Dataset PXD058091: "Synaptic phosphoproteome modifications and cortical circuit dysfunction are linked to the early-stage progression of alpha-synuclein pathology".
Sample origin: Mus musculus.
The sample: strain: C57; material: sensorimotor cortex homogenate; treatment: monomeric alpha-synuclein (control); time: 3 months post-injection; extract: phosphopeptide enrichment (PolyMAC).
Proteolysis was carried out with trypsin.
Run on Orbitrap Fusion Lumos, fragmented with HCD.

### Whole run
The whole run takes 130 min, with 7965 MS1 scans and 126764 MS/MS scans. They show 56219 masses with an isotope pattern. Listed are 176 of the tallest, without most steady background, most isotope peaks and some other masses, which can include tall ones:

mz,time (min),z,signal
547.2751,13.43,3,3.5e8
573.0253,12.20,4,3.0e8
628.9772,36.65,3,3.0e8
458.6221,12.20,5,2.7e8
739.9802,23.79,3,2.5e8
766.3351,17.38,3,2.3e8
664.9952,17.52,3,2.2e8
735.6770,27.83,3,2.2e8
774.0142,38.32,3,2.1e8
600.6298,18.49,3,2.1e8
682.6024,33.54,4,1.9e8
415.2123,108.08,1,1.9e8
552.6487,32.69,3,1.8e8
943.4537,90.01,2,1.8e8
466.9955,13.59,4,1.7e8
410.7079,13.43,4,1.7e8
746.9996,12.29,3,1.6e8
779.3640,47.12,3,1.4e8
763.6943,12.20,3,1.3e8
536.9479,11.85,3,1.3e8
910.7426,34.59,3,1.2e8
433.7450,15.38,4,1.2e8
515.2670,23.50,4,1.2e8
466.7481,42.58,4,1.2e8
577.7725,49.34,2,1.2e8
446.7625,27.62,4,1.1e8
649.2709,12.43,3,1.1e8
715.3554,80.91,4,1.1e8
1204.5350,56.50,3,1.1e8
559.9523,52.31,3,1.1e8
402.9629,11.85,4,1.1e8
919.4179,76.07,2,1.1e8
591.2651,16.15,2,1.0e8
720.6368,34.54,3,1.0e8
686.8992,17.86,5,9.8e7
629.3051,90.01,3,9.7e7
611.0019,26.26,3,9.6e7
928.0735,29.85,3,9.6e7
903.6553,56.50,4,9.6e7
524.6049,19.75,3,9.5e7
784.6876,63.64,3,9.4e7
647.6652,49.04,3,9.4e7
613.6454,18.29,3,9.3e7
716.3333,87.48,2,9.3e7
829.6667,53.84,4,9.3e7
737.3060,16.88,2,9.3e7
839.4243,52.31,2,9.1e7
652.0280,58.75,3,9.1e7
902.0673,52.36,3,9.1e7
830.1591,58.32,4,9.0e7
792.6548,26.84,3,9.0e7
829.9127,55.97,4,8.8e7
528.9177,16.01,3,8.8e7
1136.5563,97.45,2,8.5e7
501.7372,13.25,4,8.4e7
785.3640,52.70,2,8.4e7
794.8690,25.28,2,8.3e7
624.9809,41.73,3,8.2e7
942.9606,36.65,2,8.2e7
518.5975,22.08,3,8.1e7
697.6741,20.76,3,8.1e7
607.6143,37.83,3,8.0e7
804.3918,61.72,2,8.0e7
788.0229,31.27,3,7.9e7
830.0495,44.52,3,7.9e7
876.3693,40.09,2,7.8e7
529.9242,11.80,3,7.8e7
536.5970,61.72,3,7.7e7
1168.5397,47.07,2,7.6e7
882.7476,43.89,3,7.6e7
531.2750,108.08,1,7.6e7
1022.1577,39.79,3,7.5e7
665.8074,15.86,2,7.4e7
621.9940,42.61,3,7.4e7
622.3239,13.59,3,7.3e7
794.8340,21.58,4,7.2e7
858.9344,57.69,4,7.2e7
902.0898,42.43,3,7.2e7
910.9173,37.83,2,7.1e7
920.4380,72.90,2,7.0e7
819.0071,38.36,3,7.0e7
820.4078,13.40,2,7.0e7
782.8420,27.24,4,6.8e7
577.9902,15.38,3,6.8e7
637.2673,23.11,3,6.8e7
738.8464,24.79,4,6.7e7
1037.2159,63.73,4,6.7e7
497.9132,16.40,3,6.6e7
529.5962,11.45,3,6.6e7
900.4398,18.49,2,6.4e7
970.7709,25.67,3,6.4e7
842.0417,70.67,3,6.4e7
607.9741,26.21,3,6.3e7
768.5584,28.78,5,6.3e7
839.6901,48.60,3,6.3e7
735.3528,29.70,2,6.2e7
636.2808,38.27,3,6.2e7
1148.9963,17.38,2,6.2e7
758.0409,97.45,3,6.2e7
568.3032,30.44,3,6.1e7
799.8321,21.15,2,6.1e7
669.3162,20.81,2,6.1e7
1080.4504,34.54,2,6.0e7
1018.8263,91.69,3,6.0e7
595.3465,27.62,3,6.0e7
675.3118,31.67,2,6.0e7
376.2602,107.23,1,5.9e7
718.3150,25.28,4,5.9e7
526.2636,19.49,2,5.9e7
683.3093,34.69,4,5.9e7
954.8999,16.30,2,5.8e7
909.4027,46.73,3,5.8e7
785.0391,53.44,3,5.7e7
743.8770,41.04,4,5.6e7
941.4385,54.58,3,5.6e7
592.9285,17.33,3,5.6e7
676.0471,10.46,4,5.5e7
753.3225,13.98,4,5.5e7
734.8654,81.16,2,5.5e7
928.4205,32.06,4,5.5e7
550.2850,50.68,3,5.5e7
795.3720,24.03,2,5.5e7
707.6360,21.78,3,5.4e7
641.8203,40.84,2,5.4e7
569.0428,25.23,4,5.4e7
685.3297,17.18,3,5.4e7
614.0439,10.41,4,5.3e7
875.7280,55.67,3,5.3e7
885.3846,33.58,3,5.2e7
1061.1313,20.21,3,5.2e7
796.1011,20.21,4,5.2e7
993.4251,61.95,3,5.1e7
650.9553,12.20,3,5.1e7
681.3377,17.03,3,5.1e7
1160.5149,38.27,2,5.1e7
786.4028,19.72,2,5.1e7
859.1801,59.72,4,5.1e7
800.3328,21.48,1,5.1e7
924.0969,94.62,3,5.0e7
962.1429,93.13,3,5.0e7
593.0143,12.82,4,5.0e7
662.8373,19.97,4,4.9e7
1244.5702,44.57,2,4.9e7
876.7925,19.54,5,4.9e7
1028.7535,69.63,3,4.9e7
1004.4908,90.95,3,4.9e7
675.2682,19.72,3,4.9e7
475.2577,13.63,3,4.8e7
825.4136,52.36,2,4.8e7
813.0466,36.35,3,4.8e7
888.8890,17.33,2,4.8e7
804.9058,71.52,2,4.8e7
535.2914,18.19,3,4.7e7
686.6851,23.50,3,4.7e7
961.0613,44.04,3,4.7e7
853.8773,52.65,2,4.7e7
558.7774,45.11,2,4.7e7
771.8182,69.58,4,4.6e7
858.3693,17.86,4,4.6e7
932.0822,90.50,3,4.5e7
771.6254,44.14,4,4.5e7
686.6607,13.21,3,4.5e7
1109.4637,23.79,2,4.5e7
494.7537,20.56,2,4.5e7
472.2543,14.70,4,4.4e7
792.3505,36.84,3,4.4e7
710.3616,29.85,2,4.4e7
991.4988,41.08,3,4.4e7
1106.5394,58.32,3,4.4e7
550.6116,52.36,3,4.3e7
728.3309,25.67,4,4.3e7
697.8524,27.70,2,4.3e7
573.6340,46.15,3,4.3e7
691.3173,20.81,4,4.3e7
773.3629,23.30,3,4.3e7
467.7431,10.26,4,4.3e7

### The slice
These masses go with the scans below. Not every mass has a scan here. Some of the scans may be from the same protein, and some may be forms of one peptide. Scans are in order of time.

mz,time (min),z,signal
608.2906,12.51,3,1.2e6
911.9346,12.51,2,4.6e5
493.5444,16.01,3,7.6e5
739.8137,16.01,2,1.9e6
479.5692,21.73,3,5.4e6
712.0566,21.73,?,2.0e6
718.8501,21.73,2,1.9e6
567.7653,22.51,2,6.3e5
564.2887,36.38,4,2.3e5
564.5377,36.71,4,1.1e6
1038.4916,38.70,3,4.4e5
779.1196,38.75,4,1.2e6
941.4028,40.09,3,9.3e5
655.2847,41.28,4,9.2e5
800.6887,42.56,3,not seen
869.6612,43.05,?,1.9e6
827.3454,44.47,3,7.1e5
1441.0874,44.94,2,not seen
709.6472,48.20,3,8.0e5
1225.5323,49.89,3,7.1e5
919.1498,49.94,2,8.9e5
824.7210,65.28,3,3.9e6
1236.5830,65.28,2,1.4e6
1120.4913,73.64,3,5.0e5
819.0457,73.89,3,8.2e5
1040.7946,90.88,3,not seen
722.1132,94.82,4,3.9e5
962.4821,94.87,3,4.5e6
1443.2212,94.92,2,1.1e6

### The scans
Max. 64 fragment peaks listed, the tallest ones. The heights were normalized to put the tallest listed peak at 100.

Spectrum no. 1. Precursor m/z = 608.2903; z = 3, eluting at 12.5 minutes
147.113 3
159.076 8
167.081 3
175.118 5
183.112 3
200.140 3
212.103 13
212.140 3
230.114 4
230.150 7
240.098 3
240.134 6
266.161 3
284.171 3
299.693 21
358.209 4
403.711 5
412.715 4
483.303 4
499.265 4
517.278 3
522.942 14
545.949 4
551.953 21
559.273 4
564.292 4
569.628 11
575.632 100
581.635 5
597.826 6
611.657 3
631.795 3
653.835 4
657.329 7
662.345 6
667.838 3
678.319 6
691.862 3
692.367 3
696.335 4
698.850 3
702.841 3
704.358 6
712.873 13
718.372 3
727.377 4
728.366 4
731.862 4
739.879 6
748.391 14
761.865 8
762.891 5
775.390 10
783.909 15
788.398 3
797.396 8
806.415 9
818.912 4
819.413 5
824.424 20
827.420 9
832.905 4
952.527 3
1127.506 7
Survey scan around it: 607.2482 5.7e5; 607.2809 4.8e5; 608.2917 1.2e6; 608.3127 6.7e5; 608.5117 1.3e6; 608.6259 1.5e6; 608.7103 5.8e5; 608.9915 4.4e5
Peak annotations: 159.076 = b2; 175.118 = y1; 212.103 = b3-H2O; 230.114 = b3; 299.693 = y5++; 575.632 = parent-H3PO4+++; 597.826 = y10-H3PO4++; 662.345 = y11-H3PO4++; 712.873 = y12-H3PO4++; 748.391 = y13-H3PO4++; 761.865 = y12++; 783.909 = y14-H3PO4++; 797.396 = b8-H2O; 827.420 = y15-H3PO4++; 832.905 = y14++; 1127.506 = b11-H3PO4
Match: ASAATEQRNES[Phospho]PGRIR, 0.99
From: Disks large-associated protein 2 (Dlgap2, Q8BJ42)

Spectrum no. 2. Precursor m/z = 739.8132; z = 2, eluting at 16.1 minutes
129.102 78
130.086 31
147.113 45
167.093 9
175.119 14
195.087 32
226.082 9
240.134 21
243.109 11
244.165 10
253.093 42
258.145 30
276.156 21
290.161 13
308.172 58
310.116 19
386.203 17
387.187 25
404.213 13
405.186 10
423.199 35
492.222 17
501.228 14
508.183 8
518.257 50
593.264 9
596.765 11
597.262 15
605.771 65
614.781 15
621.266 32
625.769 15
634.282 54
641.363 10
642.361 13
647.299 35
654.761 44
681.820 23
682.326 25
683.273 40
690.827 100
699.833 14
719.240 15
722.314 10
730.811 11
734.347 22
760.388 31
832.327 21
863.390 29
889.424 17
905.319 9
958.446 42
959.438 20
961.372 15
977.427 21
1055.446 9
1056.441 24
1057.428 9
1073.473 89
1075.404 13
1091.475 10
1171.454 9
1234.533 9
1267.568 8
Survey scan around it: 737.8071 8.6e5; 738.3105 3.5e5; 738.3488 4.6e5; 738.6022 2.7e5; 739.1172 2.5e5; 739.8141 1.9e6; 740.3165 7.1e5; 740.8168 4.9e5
Peak annotations: 129.102 = y1-H2O; 130.086 = y1-NH3; 147.113 = y1; 167.093 = internal GH-CO; 195.087 = internal GH; 243.109 = internal NQ; 253.093 = internal HD; 258.145 = y2-H2O; 276.156 = y2; 290.161 = b3-H2O; 308.172 = b3; 310.116 = internal GHD; 386.203 = y3-H2O; 387.187 = y3-NH3; 404.213 = y3; 405.186 = b4-H2O; 423.199 = b4; 492.222 = b5-H3PO4; 501.228 = y4-NH3; 518.257 = y4; 605.771 = y10-H3PO4++; 621.266 = b6-H3PO4; 634.282 = y11-H3PO4++; 647.299 = y5; 654.761 = y10++; 683.273 = y11++; 690.827 = parent-H3PO4++; 719.240 = b6; 730.811 = parent-H2O++; 734.347 = b7-H3PO4; 760.388 = y6; 832.327 = b7; 863.390 = b8-H3PO4; 889.424 = y7; 958.446 = y8-H3PO4; 961.372 = b8; 977.427 = b9-H3PO4; 1056.441 = y8; 1073.473 = y9-H3PO4; 1075.404 = b9; 1171.454 = y9; 1234.533 = b11-H3PO4; 1267.568 = y11-H3PO4
Match: IGHDS[Phospho]ELENQEK, 0.99
From: Cytoplasmic dynein 1 intermediate chain 1 (Dync1i1, O88485)

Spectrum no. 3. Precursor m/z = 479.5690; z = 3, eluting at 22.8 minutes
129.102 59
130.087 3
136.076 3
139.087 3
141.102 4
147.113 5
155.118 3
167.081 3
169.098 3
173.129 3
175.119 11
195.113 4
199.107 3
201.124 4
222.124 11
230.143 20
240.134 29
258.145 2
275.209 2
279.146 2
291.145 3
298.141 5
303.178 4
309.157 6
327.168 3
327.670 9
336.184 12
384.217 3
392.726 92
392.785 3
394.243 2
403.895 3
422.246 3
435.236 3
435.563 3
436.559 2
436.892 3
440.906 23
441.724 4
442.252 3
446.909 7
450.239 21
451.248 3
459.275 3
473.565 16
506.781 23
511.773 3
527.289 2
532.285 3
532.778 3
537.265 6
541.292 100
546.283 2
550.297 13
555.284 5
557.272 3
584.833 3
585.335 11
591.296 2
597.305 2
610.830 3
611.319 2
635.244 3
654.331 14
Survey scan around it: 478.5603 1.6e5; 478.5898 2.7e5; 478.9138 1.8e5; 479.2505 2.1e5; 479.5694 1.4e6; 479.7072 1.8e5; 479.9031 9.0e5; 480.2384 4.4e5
Peak annotations: 175.119 = y1; 230.143 = y3++; 240.134 = b2-H2O; 258.145 = b2; 279.146 = y4-NH3++; 303.178 = y2; 327.168 = b3-H3PO4; 327.670 = y5-NH3++; 336.184 = y5++; 392.726 = y6++; 441.724 = y7-NH3++; 442.252 = y3-NH3; 446.909 = parent-H3PO4+++; 450.239 = y7++; 459.275 = y3; 473.565 = parent-H2O+++; 506.781 = y8++; 541.292 = y9-H3PO4++; 555.284 = b5-H3PO4; 635.244 = b5-H2O; 654.331 = y10++
Match: EKS[Phospho]LDLPDRQR, 0.99
From: Disks large-associated protein 2 (Dlgap2, Q8BJ42)

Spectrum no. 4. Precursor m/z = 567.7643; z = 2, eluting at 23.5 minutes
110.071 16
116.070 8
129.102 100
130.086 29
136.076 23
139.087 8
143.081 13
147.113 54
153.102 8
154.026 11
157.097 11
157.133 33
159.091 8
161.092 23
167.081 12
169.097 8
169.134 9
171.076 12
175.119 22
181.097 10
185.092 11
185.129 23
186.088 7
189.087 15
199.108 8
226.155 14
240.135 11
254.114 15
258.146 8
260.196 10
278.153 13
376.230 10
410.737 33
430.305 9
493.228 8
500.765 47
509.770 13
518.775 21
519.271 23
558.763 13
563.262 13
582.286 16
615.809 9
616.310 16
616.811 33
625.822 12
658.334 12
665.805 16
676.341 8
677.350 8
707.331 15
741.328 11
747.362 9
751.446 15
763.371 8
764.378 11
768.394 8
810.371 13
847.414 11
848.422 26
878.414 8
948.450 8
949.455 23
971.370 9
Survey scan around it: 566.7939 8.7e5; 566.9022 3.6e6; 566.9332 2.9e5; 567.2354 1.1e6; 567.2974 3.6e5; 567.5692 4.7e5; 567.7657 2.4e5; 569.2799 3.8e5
Peak annotations: none
Match: no reliable match

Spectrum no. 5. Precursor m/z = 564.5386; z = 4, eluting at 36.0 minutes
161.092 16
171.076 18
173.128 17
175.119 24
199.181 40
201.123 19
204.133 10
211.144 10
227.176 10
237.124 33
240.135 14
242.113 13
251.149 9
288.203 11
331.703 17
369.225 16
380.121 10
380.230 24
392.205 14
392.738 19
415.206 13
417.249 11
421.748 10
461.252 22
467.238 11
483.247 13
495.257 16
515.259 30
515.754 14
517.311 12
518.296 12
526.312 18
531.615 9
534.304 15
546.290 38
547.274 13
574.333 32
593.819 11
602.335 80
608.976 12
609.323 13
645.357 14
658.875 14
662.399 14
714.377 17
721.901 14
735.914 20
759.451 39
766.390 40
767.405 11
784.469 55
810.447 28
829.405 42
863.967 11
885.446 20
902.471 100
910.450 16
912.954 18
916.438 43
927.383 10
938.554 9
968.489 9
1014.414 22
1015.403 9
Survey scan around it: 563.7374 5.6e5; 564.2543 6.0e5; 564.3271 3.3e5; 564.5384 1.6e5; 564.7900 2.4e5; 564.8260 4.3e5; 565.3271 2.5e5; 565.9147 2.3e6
Peak annotations: 161.092 = a2; 171.076 = b2-H2O; 175.119 = y1; 242.113 = b3-H2O; 331.703 = y6++; 369.225 = y3; 380.230 = y7++; 421.748 = y8-H3PO4++; 608.976 = y15+++; 662.399 = y6; 759.451 = y7; 863.967 = y15-H3PO4++; 912.954 = y15++
Match: STAAVSYTNYKKT[Phospho]PPPVPPR isolated at M+1, 0.60 or STAAVS[Phospho]YTNYKKTPPPVPPR isolated at M+1, 0.10 or STAAVSY[Phospho]TNYKKTPPPVPPR isolated at M+1, 0.05 or STAAVSYT[Phospho]NYKKTPPPVPPR isolated at M+1, 0.05 or none of these, 0.20
The fragments leave the site open.
From: Disks large-associated protein 2 (Dlgap2, Q8BJ42)

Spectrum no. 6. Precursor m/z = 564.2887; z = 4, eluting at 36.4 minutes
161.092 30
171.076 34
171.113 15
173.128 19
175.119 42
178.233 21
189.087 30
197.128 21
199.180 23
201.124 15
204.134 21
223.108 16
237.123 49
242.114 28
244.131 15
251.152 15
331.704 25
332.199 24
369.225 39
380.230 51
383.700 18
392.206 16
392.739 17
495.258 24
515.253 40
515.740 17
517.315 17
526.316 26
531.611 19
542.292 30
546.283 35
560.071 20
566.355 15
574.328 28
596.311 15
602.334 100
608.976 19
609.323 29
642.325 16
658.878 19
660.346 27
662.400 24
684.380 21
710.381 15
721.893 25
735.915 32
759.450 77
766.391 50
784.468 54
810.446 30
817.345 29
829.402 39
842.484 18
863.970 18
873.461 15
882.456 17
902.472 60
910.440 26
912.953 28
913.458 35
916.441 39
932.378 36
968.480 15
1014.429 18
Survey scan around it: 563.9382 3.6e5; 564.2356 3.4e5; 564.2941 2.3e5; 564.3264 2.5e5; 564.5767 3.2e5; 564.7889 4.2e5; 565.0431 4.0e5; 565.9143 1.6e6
Peak annotations: 161.092 = a2; 171.076 = b2-H2O; 175.119 = y1; 189.087 = b2; 242.114 = b3-H2O; 244.131 = internal TAA; 331.704 = y6++; 369.225 = y3; 380.230 = y7++; 608.976 = y15+++; 662.400 = y6; 759.450 = y7; 842.484 = y8-H3PO4; 863.970 = y15-H3PO4++; 912.953 = y15++; 913.458 = y15++ 13C
Match: STAAVSYTNYKKT[Phospho]PPPVPPR, 0.50 or STAAVS[Phospho]YTNYKKTPPPVPPR, 0.15 or STAAVSYT[Phospho]NYKKTPPPVPPR, 0.10 or STAAVSY[Phospho]TNYKKTPPPVPPR, 0.05 or none of these, 0.20
The fragments leave the site open.
From: Disks large-associated protein 2 (Dlgap2, Q8BJ42)

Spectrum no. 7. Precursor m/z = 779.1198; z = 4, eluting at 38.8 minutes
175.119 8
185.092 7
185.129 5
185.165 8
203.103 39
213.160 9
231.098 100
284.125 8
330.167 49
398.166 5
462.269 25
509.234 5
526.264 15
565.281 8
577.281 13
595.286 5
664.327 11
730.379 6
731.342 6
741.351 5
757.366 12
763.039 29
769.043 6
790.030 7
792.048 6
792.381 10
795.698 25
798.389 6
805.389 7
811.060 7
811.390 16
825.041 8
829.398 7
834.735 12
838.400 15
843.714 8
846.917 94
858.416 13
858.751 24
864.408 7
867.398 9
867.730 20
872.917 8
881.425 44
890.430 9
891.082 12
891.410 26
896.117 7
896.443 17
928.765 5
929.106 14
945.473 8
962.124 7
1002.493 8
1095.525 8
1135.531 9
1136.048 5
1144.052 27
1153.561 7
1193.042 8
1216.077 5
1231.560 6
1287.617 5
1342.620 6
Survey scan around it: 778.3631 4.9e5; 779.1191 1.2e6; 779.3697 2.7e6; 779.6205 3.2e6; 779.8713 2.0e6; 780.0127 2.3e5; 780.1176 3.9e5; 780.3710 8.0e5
Peak annotations: 175.119 = y1; 185.092 = internal SP; 185.129 = internal LA; 185.165 = internal VL-CO; 203.103 = a2; 213.160 = internal VL; 231.098 = b2; 284.125 = internal PGE; 330.167 = b3; 398.166 = internal PGEN; 462.269 = y4; 526.264 = internal PGENK; 664.327 = y6; 741.351 = y13-NH3++; 795.698 = y21+++; 798.389 = y14++; 838.400 = y15-NH3++; 843.714 = y23+++; 846.917 = y15++; 867.398 = y24+++; 867.730 = y24+++ 13C; 881.425 = y16-H3PO4++; 891.082 = y25+++; 891.410 = y25+++ 13C; 928.765 = y26+++; 929.106 = y26+++ 13C; 945.473 = y17-H3PO4++; 1002.493 = y18-H3PO4++; 1095.525 = y20-H3PO4++; 1144.052 = y21-H3PO4++; 1193.042 = y21++; 1216.077 = y23-H3PO4++; 1342.620 = y12
Match: TEVLAAGSPGENKS[Phospho]PPRPC[Carbamidomethyl]GLNHSDSLSR, 0.99
From: Metal transporter CNNM2 (Cnnm2, Q3TWN3)

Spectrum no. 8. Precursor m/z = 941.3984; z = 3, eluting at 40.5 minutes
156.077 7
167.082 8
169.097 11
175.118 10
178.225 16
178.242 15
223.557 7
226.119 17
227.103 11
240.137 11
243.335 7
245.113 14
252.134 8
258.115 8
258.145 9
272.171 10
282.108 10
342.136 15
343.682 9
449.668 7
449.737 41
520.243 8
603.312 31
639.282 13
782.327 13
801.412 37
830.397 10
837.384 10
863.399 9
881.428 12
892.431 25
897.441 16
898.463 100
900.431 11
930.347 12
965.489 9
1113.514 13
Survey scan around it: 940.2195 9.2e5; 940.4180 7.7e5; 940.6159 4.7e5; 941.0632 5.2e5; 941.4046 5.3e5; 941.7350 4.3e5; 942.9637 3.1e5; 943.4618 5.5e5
Peak annotations: 175.118 = y1; 343.682 = y6-H2O++; 449.737 = y8++; 603.312 = y5; 801.412 = y7; 881.428 = y8-NH3; 898.463 = y8
Match: SSPSSSLS[Phospho]PGSGGTDSDSSYPPTPTTER isolated at M+1, 0.15 or SS[Phospho]PSSSLSPGSGGTDSDSSYPPTPTTER isolated at M+1, 0.15 or none of these, 0.70
The fragments leave the site open.
From: Calmin (Clmn, Q8C5W0), if the peptide is right

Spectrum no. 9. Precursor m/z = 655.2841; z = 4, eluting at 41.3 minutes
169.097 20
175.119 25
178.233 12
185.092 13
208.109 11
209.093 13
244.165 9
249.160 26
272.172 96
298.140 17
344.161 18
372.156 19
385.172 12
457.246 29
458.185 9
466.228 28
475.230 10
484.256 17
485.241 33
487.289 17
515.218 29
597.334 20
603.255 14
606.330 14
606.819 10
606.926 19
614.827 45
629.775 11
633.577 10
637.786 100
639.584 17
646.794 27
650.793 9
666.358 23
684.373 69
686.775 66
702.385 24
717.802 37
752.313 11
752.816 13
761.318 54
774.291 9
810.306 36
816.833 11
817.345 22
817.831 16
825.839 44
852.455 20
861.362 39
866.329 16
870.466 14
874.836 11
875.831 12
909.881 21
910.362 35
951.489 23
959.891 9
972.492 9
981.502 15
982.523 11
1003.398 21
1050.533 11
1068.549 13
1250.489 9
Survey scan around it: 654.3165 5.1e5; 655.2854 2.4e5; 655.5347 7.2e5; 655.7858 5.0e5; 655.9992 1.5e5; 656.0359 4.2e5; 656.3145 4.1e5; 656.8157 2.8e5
Peak annotations: 169.097 = internal PA; 175.119 = y1; 185.092 = internal SP; 208.109 = b2-H2O; 209.093 = b2-NH3; 272.172 = y2; 298.140 = internal PAE; 372.156 = b3-NH3; 385.172 = internal SPAE; 458.185 = y10+++; 466.228 = y7-H3PO4++; 484.256 = b4-H2O; 485.241 = b4-NH3; 487.289 = internal PYLL; 515.218 = y7++; 597.334 = b5-H2O; 637.786 = y10-H3PO4++; 639.584 = y15+++; 684.373 = b6-H2O; 686.775 = y10++; 702.385 = b6; 717.802 = y11-H3PO4++; 761.318 = y12-H3PO4++; 810.306 = y12++; 825.839 = y13-H3PO4++; 852.455 = b8-H2O; 861.362 = y14-H3PO4++; 870.466 = b8; 874.836 = y13++; 909.881 = y15-H3PO4++; 981.502 = b9-H2O; 1068.549 = b10-H2O
Match: QPYLLSPAESC[Carbamidomethyl]PMDHHRC[Carbamidomethyl]S[Phospho]PR, 0.90
From: Disks large-associated protein 2 (Dlgap2, Q8BJ42)

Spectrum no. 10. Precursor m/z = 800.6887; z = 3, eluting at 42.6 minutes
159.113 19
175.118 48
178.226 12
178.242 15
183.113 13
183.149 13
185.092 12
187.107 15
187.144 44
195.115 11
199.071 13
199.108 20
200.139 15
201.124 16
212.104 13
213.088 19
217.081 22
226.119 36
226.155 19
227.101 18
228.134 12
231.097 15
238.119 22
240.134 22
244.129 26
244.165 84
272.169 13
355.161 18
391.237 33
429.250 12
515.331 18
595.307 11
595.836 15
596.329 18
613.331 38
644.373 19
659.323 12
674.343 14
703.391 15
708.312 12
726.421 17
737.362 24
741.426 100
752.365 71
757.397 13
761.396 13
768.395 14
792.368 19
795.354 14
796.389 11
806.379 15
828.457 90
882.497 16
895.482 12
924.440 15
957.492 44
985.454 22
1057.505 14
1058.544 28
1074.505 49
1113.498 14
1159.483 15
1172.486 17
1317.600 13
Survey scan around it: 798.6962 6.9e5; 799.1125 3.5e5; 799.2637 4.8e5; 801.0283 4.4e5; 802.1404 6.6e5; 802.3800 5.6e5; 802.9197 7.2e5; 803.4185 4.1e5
Peak annotations: 175.118 = y1; 187.144 = a2; 355.161 = internal PEQ; 515.331 = y4; 644.373 = y5; 674.343 = b6; 741.426 = y6; 828.457 = y7; 957.492 = y8; 1058.544 = y9
Match: TLKESDS[Phospho]AEGDETESPEQLVR, 0.55 or T[Phospho]LKESDSAEGDETESPEQLVR, 0.15 or TLKES[Phospho]DSAEGDETESPEQLVR, 0.15
The fragments leave the site open.
From: DENN domain containing 1A (Dennd1a, A2ALU3)

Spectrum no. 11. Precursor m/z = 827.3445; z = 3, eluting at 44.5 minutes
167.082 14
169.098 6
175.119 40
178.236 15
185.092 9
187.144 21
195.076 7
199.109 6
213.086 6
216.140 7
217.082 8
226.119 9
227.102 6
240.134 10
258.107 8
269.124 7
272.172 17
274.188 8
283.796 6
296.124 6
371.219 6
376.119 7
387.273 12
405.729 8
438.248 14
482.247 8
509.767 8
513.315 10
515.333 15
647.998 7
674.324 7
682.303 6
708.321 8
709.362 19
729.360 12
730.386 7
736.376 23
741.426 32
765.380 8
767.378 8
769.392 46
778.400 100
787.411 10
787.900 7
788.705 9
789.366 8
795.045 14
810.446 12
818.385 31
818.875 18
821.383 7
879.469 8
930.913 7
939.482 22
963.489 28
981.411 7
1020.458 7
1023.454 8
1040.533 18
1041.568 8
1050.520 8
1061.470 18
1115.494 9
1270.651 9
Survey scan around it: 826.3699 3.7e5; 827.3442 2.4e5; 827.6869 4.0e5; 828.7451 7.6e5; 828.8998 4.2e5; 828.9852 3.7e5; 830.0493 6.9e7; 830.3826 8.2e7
Peak annotations: 175.119 = y1; 187.144 = a2; 258.107 = internal AEG; 274.188 = y2; 371.219 = y6++; 387.273 = y3; 405.729 = y7-H3PO4++; 515.333 = y4; 741.426 = y6; 810.446 = y7-H3PO4; 939.482 = y8-H3PO4; 1020.458 = y8-NH3; 1040.533 = y9-H3PO4; 1115.494 = b11-H3PO4
Match: TLKES[Phospho]DSAEGDETES[Phospho]PEQLVR, 0.35 or TLKESDS[Phospho]AEGDETES[Phospho]PEQLVR, 0.30 or T[Phospho]LKESDSAEGDETES[Phospho]PEQLVR, 0.25
The fragments leave the site open.
From: DENN domain containing 1A (Dennd1a, A2ALU3)

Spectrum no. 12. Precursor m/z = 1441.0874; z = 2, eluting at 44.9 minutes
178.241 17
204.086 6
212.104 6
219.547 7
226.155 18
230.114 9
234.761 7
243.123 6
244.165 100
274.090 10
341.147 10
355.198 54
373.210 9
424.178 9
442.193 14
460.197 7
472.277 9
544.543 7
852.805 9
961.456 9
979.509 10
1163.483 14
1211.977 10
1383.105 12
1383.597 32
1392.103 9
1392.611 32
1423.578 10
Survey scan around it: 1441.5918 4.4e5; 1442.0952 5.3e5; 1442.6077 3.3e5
Peak annotations: 212.104 = internal TQ-H2O; 226.155 = y2-H2O; 230.114 = internal TQ; 244.165 = y2; 341.147 = b3-H2O; 355.198 = y3-H2O; 373.210 = y3; 442.193 = b4-H2O; 460.197 = b4; 472.277 = y4; 961.456 = b9-H2O; 1392.103 = parent-H3PO4++
Match: ETQTPLATHQS[Phospho]EEDEEDEEMVEPK, 0.30 or ETQT[Phospho]PLATHQSEEDEEDEEMVEPK, 0.15 or ETQTPLAT[Phospho]HQSEEDEEDEEMVEPK, 0.15 or none of these, 0.40
The fragments leave the site open.
From: Cytoplasmic dynein 1 intermediate chain 1 (Dync1i1, O88485), if the peptide is right

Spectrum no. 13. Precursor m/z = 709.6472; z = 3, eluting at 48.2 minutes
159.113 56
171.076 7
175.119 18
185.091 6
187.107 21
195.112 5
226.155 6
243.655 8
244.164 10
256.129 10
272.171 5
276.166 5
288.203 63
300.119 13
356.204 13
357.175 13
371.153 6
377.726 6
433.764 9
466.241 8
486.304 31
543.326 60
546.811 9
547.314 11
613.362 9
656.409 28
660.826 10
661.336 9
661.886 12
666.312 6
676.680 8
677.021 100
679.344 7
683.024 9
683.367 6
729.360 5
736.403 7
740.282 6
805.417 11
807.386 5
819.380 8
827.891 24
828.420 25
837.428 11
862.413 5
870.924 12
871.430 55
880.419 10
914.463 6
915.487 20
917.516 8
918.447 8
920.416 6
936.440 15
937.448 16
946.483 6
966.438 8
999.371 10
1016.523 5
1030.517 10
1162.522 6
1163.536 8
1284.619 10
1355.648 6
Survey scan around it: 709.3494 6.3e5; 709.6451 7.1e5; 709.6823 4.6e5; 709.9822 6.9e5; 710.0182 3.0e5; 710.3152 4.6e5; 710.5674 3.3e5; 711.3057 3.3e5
Peak annotations: 159.113 = a2; 175.119 = y1; 187.107 = b2; 243.655 = y4++; 256.129 = b3-H2O; 276.166 = y2; 300.119 = internal PSD; 357.175 = b4-H2O; 371.153 = internal PSDA; 486.304 = y4; 543.326 = y5; 656.409 = y6; 827.891 = y17-H3PO4++; 915.487 = y9; 1030.517 = y10; 1284.619 = y13-H3PO4; 1355.648 = y14-H3PO4
Match: SVSTPSDAGS[Phospho]QDSGDLGPLTR, 0.75 or SVSTPS[Phospho]DAGSQDSGDLGPLTR, 0.10 or SVST[Phospho]PSDAGSQDSGDLGPLTR, 0.05 or SVS[Phospho]TPSDAGSQDSGDLGPLTR, 0.05
The fragments leave the site open.
From: Cytoplasmic dynein 1 intermediate chain 1 (Dync1i1, O88485)

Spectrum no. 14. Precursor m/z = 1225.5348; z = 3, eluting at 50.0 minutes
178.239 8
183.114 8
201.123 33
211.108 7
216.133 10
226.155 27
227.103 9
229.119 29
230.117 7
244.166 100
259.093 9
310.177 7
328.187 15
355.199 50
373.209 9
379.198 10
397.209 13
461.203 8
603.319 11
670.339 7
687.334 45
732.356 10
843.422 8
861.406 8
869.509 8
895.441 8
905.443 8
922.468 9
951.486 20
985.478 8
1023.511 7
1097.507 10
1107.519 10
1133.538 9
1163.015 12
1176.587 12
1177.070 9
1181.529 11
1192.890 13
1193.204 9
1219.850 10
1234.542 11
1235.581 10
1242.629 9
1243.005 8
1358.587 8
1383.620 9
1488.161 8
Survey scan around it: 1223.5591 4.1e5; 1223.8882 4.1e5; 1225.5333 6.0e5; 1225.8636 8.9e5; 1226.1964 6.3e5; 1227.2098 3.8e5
Peak annotations: 201.123 = a2; 211.108 = b2-H2O; 216.133 = internal SK; 226.155 = y2-H2O; 227.103 = internal EP; 229.119 = b2; 244.166 = y2; 259.093 = internal EE; 310.177 = b3-H2O; 328.187 = b3; 355.199 = y3-H2O; 373.209 = y3; 379.198 = internal YSK; 397.209 = b7++; 603.319 = y5; 732.356 = y6; 861.406 = y7; 1023.511 = b9; 1133.538 = b10-H2O; 1163.015 = b20++; 1235.581 = b11-NH3
Match: EVVSYSKETQTPLATHQS[Phospho]EEDEEDEEMVEPK isolated at M+1, 0.25 or EVVSYS[Phospho]KETQTPLATHQSEEDEEDEEMVEPK isolated at M+1, 0.20 or EVVSYSKETQT[Phospho]PLATHQSEEDEEDEEMVEPK isolated at M+1, 0.15 or EVVSYSKETQTPLAT[Phospho]HQSEEDEEDEEMVEPK isolated at M+1, 0.15 or none of these, 0.25
The fragments leave the site open.
From: Cytoplasmic dynein 1 intermediate chain 1 (Dync1i1, O88485), if the peptide is right

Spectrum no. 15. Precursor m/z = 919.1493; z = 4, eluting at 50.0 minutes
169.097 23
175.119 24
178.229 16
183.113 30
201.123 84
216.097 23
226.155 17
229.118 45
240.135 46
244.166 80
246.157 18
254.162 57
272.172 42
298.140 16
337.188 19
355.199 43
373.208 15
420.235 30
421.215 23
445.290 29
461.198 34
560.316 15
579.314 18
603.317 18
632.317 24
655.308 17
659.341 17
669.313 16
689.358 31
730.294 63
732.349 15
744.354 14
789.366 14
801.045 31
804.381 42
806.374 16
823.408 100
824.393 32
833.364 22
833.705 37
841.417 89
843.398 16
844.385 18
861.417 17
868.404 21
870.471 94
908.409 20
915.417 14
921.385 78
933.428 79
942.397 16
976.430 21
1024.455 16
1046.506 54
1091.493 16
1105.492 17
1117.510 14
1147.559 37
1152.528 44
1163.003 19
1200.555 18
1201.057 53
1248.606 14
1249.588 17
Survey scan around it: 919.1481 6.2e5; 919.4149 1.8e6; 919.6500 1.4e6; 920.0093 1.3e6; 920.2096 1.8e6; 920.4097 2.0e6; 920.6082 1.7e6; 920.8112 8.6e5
Peak annotations: 201.123 = a2; 226.155 = y2-H2O; 229.118 = b2; 244.166 = y2; 355.199 = y3-H2O; 373.208 = y3; 603.317 = y5; 843.398 = y7-H2O; 976.430 = y8
Match: EVVS[Phospho]YSKETQTPLATHQSEEDEEDEEMVEPK, 0.30 or EVVSYSKETQT[Phospho]PLATHQSEEDEEDEEMVEPK, 0.20 or EVVSY[Phospho]SKETQTPLATHQSEEDEEDEEMVEPK, 0.15 or EVVSYS[Phospho]KETQTPLATHQSEEDEEDEEMVEPK, 0.10 or none of these, 0.25
The fragments leave the site open.
From: Cytoplasmic dynein 1 intermediate chain 1 (Dync1i1, O88485), if the peptide is right

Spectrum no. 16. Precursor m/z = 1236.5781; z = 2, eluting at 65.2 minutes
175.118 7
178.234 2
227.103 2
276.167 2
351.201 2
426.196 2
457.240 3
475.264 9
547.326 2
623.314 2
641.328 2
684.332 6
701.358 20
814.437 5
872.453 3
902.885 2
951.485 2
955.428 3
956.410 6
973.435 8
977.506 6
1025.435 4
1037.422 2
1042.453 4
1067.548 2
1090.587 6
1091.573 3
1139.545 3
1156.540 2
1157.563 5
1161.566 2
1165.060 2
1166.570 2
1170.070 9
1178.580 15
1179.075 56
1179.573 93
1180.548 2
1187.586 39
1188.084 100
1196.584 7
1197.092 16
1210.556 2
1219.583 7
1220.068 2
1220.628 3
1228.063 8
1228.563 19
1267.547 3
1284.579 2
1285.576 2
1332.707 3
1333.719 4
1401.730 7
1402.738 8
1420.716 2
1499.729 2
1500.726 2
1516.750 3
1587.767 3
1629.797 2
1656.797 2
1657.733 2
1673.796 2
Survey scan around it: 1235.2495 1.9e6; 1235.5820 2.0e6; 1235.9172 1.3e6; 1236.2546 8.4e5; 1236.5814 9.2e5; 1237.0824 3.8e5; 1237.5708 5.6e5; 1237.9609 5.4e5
Peak annotations: 175.118 = y1; 276.167 = y2; 426.196 = internal PEAQ; 475.264 = y4; 684.332 = y6-NH3; 701.358 = y6; 814.437 = y7; 872.453 = y15-H3PO4++; 955.428 = b9-H2O; 956.410 = b9-NH3; 973.435 = b9; 977.506 = y8; 1042.453 = b10-H3PO4; 1090.587 = y9; 1187.586 = parent-H3PO4++; 1188.084 = parent-H3PO4++ 13C; 1228.063 = parent-NH3++; 1228.563 = parent-NH3++ 13C; 1284.579 = b12-H3PO4; 1285.576 = b12-H3PO4 13C; 1332.707 = y11; 1333.719 = y11 13C; 1401.730 = y12-H3PO4; 1402.738 = y12-H3PO4 13C; 1499.729 = y12; 1500.726 = y12 13C; 1516.750 = y13-H3PO4; 1673.796 = b15-H3PO4
Match: QNSATERADS[Phospho]IEIYIPEAQTR, 0.99
From: Disks large-associated protein 2 (Dlgap2, Q8BJ42)

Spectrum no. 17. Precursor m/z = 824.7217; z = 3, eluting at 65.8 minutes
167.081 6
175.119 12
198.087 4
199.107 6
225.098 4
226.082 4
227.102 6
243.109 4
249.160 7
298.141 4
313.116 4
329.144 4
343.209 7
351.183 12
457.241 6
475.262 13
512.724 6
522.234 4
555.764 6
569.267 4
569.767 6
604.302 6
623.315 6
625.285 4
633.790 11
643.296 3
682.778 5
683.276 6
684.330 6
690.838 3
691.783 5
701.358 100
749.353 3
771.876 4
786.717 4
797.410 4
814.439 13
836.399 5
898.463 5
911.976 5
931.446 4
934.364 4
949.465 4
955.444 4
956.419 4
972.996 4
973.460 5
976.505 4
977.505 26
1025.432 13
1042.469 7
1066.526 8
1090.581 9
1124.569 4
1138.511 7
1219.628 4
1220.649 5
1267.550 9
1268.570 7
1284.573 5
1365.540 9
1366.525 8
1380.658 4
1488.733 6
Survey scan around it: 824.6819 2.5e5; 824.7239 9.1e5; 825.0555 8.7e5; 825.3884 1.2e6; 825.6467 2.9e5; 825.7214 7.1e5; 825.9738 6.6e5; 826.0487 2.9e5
The same neutral mass as scan 16, at another charge. The peaks in common include that scan's y1, y4, y6, y7, y8 and y9.
Peak annotations: 175.119 = y1; 199.107 = internal PE-CO; 225.098 = b2-H2O; 226.082 = b2-NH3; 227.102 = internal PE; 243.109 = b2; 298.141 = internal PEA; 313.116 = b3-NH3; 329.144 = internal EAQ; 351.183 = y6++; 475.262 = y4; 604.302 = y5; 682.778 = b12-H2O++; 683.276 = b12-NH3++; 684.330 = y6-NH3; 691.783 = b12++; 701.358 = y6; 797.410 = y7-NH3; 814.439 = y7; 956.419 = b9-NH3; 977.505 = y8; 1042.469 = b10-H3PO4; 1066.526 = y19-H3PO4++; 1090.581 = y9; 1219.628 = y10; 1284.573 = b12-H3PO4; 1365.540 = b12-NH3
Match: QNSATERADS[Phospho]IEIYIPEAQTR, 0.85 or QNSAT[Phospho]ERADSIEIYIPEAQTR, 0.10
The fragments leave the site open.
From: Disks large-associated protein 2 (Dlgap2, Q8BJ42)

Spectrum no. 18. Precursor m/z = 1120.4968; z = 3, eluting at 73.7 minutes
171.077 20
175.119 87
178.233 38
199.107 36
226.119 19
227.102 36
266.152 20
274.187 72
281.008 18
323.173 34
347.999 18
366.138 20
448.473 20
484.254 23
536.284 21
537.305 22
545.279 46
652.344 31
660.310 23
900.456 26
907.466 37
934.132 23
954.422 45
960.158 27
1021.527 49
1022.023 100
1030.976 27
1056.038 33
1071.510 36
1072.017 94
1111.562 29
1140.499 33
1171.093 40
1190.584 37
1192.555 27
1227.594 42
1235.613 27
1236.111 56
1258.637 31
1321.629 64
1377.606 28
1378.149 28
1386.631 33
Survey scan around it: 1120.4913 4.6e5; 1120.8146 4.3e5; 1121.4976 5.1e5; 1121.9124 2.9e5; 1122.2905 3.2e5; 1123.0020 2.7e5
Peak annotations: 175.119 = y1; 266.152 = internal PAP; 484.254 = y4; 652.344 = y6; 660.310 = y12++; 907.466 = y9; 1021.527 = y18++; 1022.023 = y18++ 13C; 1056.038 = y19-H3PO4++; 1171.093 = y21-H3PO4++; 1190.584 = y11; 1235.613 = y22-H3PO4++; 1236.111 = y22-H3PO4++ 13C; 1321.629 = y24-H3PO4++
Match: ESDSAEGDETES[Phospho]PEQLVREPWGPTPAPPDR isolated at M+1, 0.90
From: DENN domain containing 1A (Dennd1a, A2ALU3)

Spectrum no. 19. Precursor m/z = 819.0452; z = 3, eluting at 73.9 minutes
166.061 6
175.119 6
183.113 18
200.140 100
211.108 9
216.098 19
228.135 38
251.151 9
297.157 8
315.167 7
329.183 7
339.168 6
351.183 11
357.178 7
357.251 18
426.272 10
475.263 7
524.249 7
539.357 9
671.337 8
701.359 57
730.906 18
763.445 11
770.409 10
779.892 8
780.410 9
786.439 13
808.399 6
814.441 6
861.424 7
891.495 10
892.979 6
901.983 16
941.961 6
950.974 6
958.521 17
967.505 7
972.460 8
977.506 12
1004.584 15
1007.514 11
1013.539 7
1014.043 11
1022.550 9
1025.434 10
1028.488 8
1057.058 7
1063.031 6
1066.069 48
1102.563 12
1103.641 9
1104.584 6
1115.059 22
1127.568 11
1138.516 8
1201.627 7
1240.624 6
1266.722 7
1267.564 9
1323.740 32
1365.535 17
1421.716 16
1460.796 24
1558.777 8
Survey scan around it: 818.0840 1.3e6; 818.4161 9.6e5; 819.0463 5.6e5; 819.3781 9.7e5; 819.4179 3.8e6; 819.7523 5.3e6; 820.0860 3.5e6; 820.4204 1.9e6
Peak annotations: 175.119 = y1; 351.183 = y6++; 475.263 = y4; 701.359 = y6; 814.441 = y7; 977.506 = y8; 1025.434 = b10-H3PO4; 1138.516 = b11-H3PO4; 1201.627 = y10-H2O; 1267.564 = b12-H3PO4; 1365.535 = b12
Match: [Gln->pyro-Glu]-QNS[Phospho]ATERADSIEIYIPEAQTR, 0.50 or [Gln->pyro-Glu]-QNSAT[Phospho]ERADSIEIYIPEAQTR, 0.20 or [Gln->pyro-Glu]-QNSATERADS[Phospho]IEIYIPEAQTR, 0.15
The fragments leave the site open.
From: Disks large-associated protein 2 (Dlgap2, Q8BJ42)

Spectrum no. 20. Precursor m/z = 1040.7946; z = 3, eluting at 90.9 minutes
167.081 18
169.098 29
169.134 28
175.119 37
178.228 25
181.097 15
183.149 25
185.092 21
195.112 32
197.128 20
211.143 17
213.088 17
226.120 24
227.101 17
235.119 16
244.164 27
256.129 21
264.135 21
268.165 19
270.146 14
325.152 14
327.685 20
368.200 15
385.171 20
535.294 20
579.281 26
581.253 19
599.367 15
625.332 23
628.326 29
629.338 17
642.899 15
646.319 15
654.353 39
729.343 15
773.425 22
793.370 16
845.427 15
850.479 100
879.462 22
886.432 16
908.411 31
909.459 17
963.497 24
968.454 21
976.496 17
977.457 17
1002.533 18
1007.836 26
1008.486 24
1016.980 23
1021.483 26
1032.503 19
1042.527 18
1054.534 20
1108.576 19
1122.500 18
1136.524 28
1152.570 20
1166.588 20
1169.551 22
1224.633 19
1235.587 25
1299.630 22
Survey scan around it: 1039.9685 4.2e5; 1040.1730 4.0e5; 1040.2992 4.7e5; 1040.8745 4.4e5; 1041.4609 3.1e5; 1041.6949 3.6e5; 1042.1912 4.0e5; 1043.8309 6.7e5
Peak annotations: 175.119 = y1; 181.097 = y3++; 579.281 = y5; 793.370 = y7; 845.427 = b7; 908.411 = y8; 1021.483 = y9; 1136.524 = y10; 1235.587 = y11
Match: KPIT[Phospho]PDLLM[Oxidation]T[Phospho]PSDQGDVDLDVDFAADR, 0.75 or KPIT[Phospho]PDLLM[Oxidation]TPS[Phospho]DQGDVDLDVDFAADR, 0.10 or none of these, 0.15
The fragments leave the site open.
From: Sodium-dependent proline transporter (Slc6a7, Q6PGE7)

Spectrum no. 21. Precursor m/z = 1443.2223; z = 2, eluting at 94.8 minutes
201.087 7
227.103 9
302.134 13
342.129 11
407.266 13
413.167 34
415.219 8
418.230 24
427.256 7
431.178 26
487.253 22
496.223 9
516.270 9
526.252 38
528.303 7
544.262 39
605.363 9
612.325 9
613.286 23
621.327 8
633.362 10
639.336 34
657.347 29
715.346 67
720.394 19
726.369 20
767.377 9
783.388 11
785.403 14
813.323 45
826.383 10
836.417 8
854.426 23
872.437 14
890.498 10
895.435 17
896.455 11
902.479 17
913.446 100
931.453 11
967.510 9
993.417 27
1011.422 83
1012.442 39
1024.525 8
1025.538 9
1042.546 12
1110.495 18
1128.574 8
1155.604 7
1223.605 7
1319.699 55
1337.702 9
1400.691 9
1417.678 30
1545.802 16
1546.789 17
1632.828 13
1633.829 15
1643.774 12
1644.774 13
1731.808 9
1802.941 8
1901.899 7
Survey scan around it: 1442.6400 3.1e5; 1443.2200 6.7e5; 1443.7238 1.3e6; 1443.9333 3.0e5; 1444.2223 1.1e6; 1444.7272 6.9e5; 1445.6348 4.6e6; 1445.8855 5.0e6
Peak annotations: 201.087 = internal EA; 227.103 = internal PE; 302.134 = internal TEA; 342.129 = b3-H2O; 407.266 = internal PPLV; 413.167 = b4-H2O; 415.219 = internal TEAL; 418.230 = y4; 427.256 = internal EALL; 431.178 = b4; 487.253 = y5-H3PO4; 516.270 = a5; 526.252 = b5-H2O; 544.262 = b5; 605.363 = internal PPLVPT; 633.362 = internal PEPPLV; 639.336 = b6-H2O; 657.347 = b6; 715.346 = y7-H3PO4; 785.403 = b7; 813.323 = y7; 854.426 = b8-H2O; 872.437 = b8; 913.446 = y9-H3PO4; 967.510 = b9-H2O; 993.417 = y9-H2O; 1011.422 = y9; 1024.525 = b10-H2O; 1042.546 = b10; 1110.495 = y10; 1319.699 = y13-H3PO4; 1417.678 = y13; 1545.802 = y15-H3PO4; 1632.828 = y16-H3PO4; 1633.829 = y16-H3PO4 13C; 1643.774 = y15; 1644.774 = y15 13C; 1802.941 = y18-H3PO4
Match: ETEALLQSIGISPEPPLVPTPMS[Phospho]PSSK, 0.99
From: Cytoplasmic dynein 1 intermediate chain 1 (Dync1i1, O88485)

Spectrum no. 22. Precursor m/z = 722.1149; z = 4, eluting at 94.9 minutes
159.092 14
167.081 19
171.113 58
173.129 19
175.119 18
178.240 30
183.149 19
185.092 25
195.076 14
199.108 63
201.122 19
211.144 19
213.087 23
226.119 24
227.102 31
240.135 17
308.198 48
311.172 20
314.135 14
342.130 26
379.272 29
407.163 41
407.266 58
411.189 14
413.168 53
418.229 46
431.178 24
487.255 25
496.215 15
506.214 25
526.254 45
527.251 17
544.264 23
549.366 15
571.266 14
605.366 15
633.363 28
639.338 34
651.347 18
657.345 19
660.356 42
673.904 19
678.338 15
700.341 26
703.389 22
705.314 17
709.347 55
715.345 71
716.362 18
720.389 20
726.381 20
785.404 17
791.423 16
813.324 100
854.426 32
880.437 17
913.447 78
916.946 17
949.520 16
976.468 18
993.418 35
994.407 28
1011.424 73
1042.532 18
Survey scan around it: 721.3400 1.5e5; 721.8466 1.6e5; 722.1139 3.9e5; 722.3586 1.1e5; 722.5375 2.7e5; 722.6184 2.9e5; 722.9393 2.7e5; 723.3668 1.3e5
The same neutral mass as scan 21, in a different charge state and at about the same time. Recurring here: scan 21's b4, b5, b6, b7, b10, y4, y7 and y9.
Peak annotations: 167.081 = internal SP-H2O; 171.113 = internal IG; 173.129 = internal SI-CO; 183.149 = internal PL-CO; 185.092 = internal SP; 199.108 = internal PT; 201.122 = internal SI; 211.144 = internal PL; 213.087 = b2-H2O; 227.102 = internal PE; 308.198 = internal PPL; 314.135 = internal SPE; 342.130 = b3-H2O; 407.163 = y7++; 407.266 = internal PPLV; 411.189 = internal SPEP; 413.168 = b4-H2O; 418.229 = y4; 431.178 = b4; 487.255 = y5-H3PO4; 506.214 = y9++; 526.254 = b5-H2O; 544.264 = b5; 605.366 = internal PPLVPT; 633.363 = internal PEPPLV; 639.338 = b6-H2O; 657.345 = b6; 660.356 = y13-H3PO4++; 700.341 = y13-H2O++; 709.347 = y13++; 715.345 = y7-H3PO4; 785.404 = b7; 813.324 = y7; 854.426 = b8-H2O; 913.447 = y9-H3PO4; 993.418 = y9-H2O; 994.407 = y9-NH3; 1011.424 = y9; 1042.532 = b10
Match: ETEALLQSIGISPEPPLVPTPMS[Phospho]PSSK, 0.90
From: Cytoplasmic dynein 1 intermediate chain 1 (Dync1i1, O88485)

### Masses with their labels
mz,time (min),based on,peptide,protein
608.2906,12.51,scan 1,ASAATEQRNES[Phospho]PGRIR,Dlgap2
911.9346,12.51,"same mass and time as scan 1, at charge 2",ASAATEQRNES[Phospho]PGRIR,Dlgap2
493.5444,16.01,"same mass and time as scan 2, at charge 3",IGHDS[Phospho]ELENQEK,Dync1i1
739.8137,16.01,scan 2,IGHDS[Phospho]ELENQEK,Dync1i1
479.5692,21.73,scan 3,EKS[Phospho]LDLPDRQR,Dlgap2
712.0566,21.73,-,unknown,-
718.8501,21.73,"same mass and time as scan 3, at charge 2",EKS[Phospho]LDLPDRQR,Dlgap2
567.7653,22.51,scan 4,unknown,-
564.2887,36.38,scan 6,STAAVSYTNYKKT[Phospho]PPPVPPR (site uncertain),Dlgap2
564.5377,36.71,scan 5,STAAVSYTNYKKT[Phospho]PPPVPPR isolated at M+1 (site uncertain),Dlgap2
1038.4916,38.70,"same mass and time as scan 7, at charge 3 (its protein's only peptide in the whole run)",TEVLAAGSPGENKS[Phospho]PPRPC[Carbamidomethyl]GLNHSDSLSR,Cnnm2 (rests on one peptide)
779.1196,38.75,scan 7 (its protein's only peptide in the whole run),TEVLAAGSPGENKS[Phospho]PPRPC[Carbamidomethyl]GLNHSDSLSR,Cnnm2 (rests on one peptide)
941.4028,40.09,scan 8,SSPSSSLS[Phospho]PGSGGTDSDSSYPPTPTTER isolated at M+1 (only a guess),"Clmn, if the peptide is right"
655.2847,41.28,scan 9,QPYLLSPAESC[Carbamidomethyl]PMDHHRC[Carbamidomethyl]S[Phospho]PR,Dlgap2
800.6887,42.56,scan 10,TLKESDS[Phospho]AEGDETESPEQLVR (site uncertain),Dennd1a
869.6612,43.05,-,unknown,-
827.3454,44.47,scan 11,TLKES[Phospho]DSAEGDETES[Phospho]PEQLVR (site uncertain),Dennd1a
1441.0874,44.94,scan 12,ETQTPLATHQS[Phospho]EEDEEDEEMVEPK (only a guess),"Dync1i1, if the peptide is right"
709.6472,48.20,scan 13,SVSTPSDAGS[Phospho]QDSGDLGPLTR (site uncertain),Dync1i1
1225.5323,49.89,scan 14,EVVSYSKETQTPLATHQS[Phospho]EEDEEDEEMVEPK isolated at M+1 (only a guess),"Dync1i1, if the peptide is right"
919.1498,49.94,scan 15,EVVS[Phospho]YSKETQTPLATHQSEEDEEDEEMVEPK (only a guess),"Dync1i1, if the peptide is right"
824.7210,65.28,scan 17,QNSATERADS[Phospho]IEIYIPEAQTR (site uncertain),Dlgap2
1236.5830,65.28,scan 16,QNSATERADS[Phospho]IEIYIPEAQTR,Dlgap2
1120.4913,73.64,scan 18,ESDSAEGDETES[Phospho]PEQLVREPWGPTPAPPDR isolated at M+1,Dennd1a
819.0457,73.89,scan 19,[Gln->pyro-Glu]-QNS[Phospho]ATERADSIEIYIPEAQTR (site uncertain),Dlgap2
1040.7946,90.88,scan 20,KPIT[Phospho]PDLLM[Oxidation]T[Phospho]PSDQGDVDLDVDFAADR (site uncertain),Slc6a7
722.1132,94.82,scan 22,ETEALLQSIGISPEPPLVPTPMS[Phospho]PSSK,Dync1i1
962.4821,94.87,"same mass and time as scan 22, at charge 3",ETEALLQSIGISPEPPLVPTPMS[Phospho]PSSK,Dync1i1
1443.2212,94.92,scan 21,ETEALLQSIGISPEPPLVPTPMS[Phospho]PSSK,Dync1i1

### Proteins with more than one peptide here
- Scans 1, 3, 5, 6, 9, 16, 17 and 19: 5 peptides of Disks large-associated protein 2 (Dlgap2, Q8BJ42). These scans cover residues 121-141, 218-233, 604-623, 1010-1020 and 1038-1058 of its 1059 residues.
- Scans 2, 13, 21 and 22: 3 peptides of Cytoplasmic dynein 1 intermediate chain 1 (Dync1i1, O88485). These scans cover residues 58-105 and 176-187 of its 628 residues. Scans 12, 14 and 15 may belong here too.
- Scans 10, 11 and 18: 2 peptides of DENN domain containing 1A (Dennd1a, A2ALU3). These scans cover residues 138-170 of its 277 residues.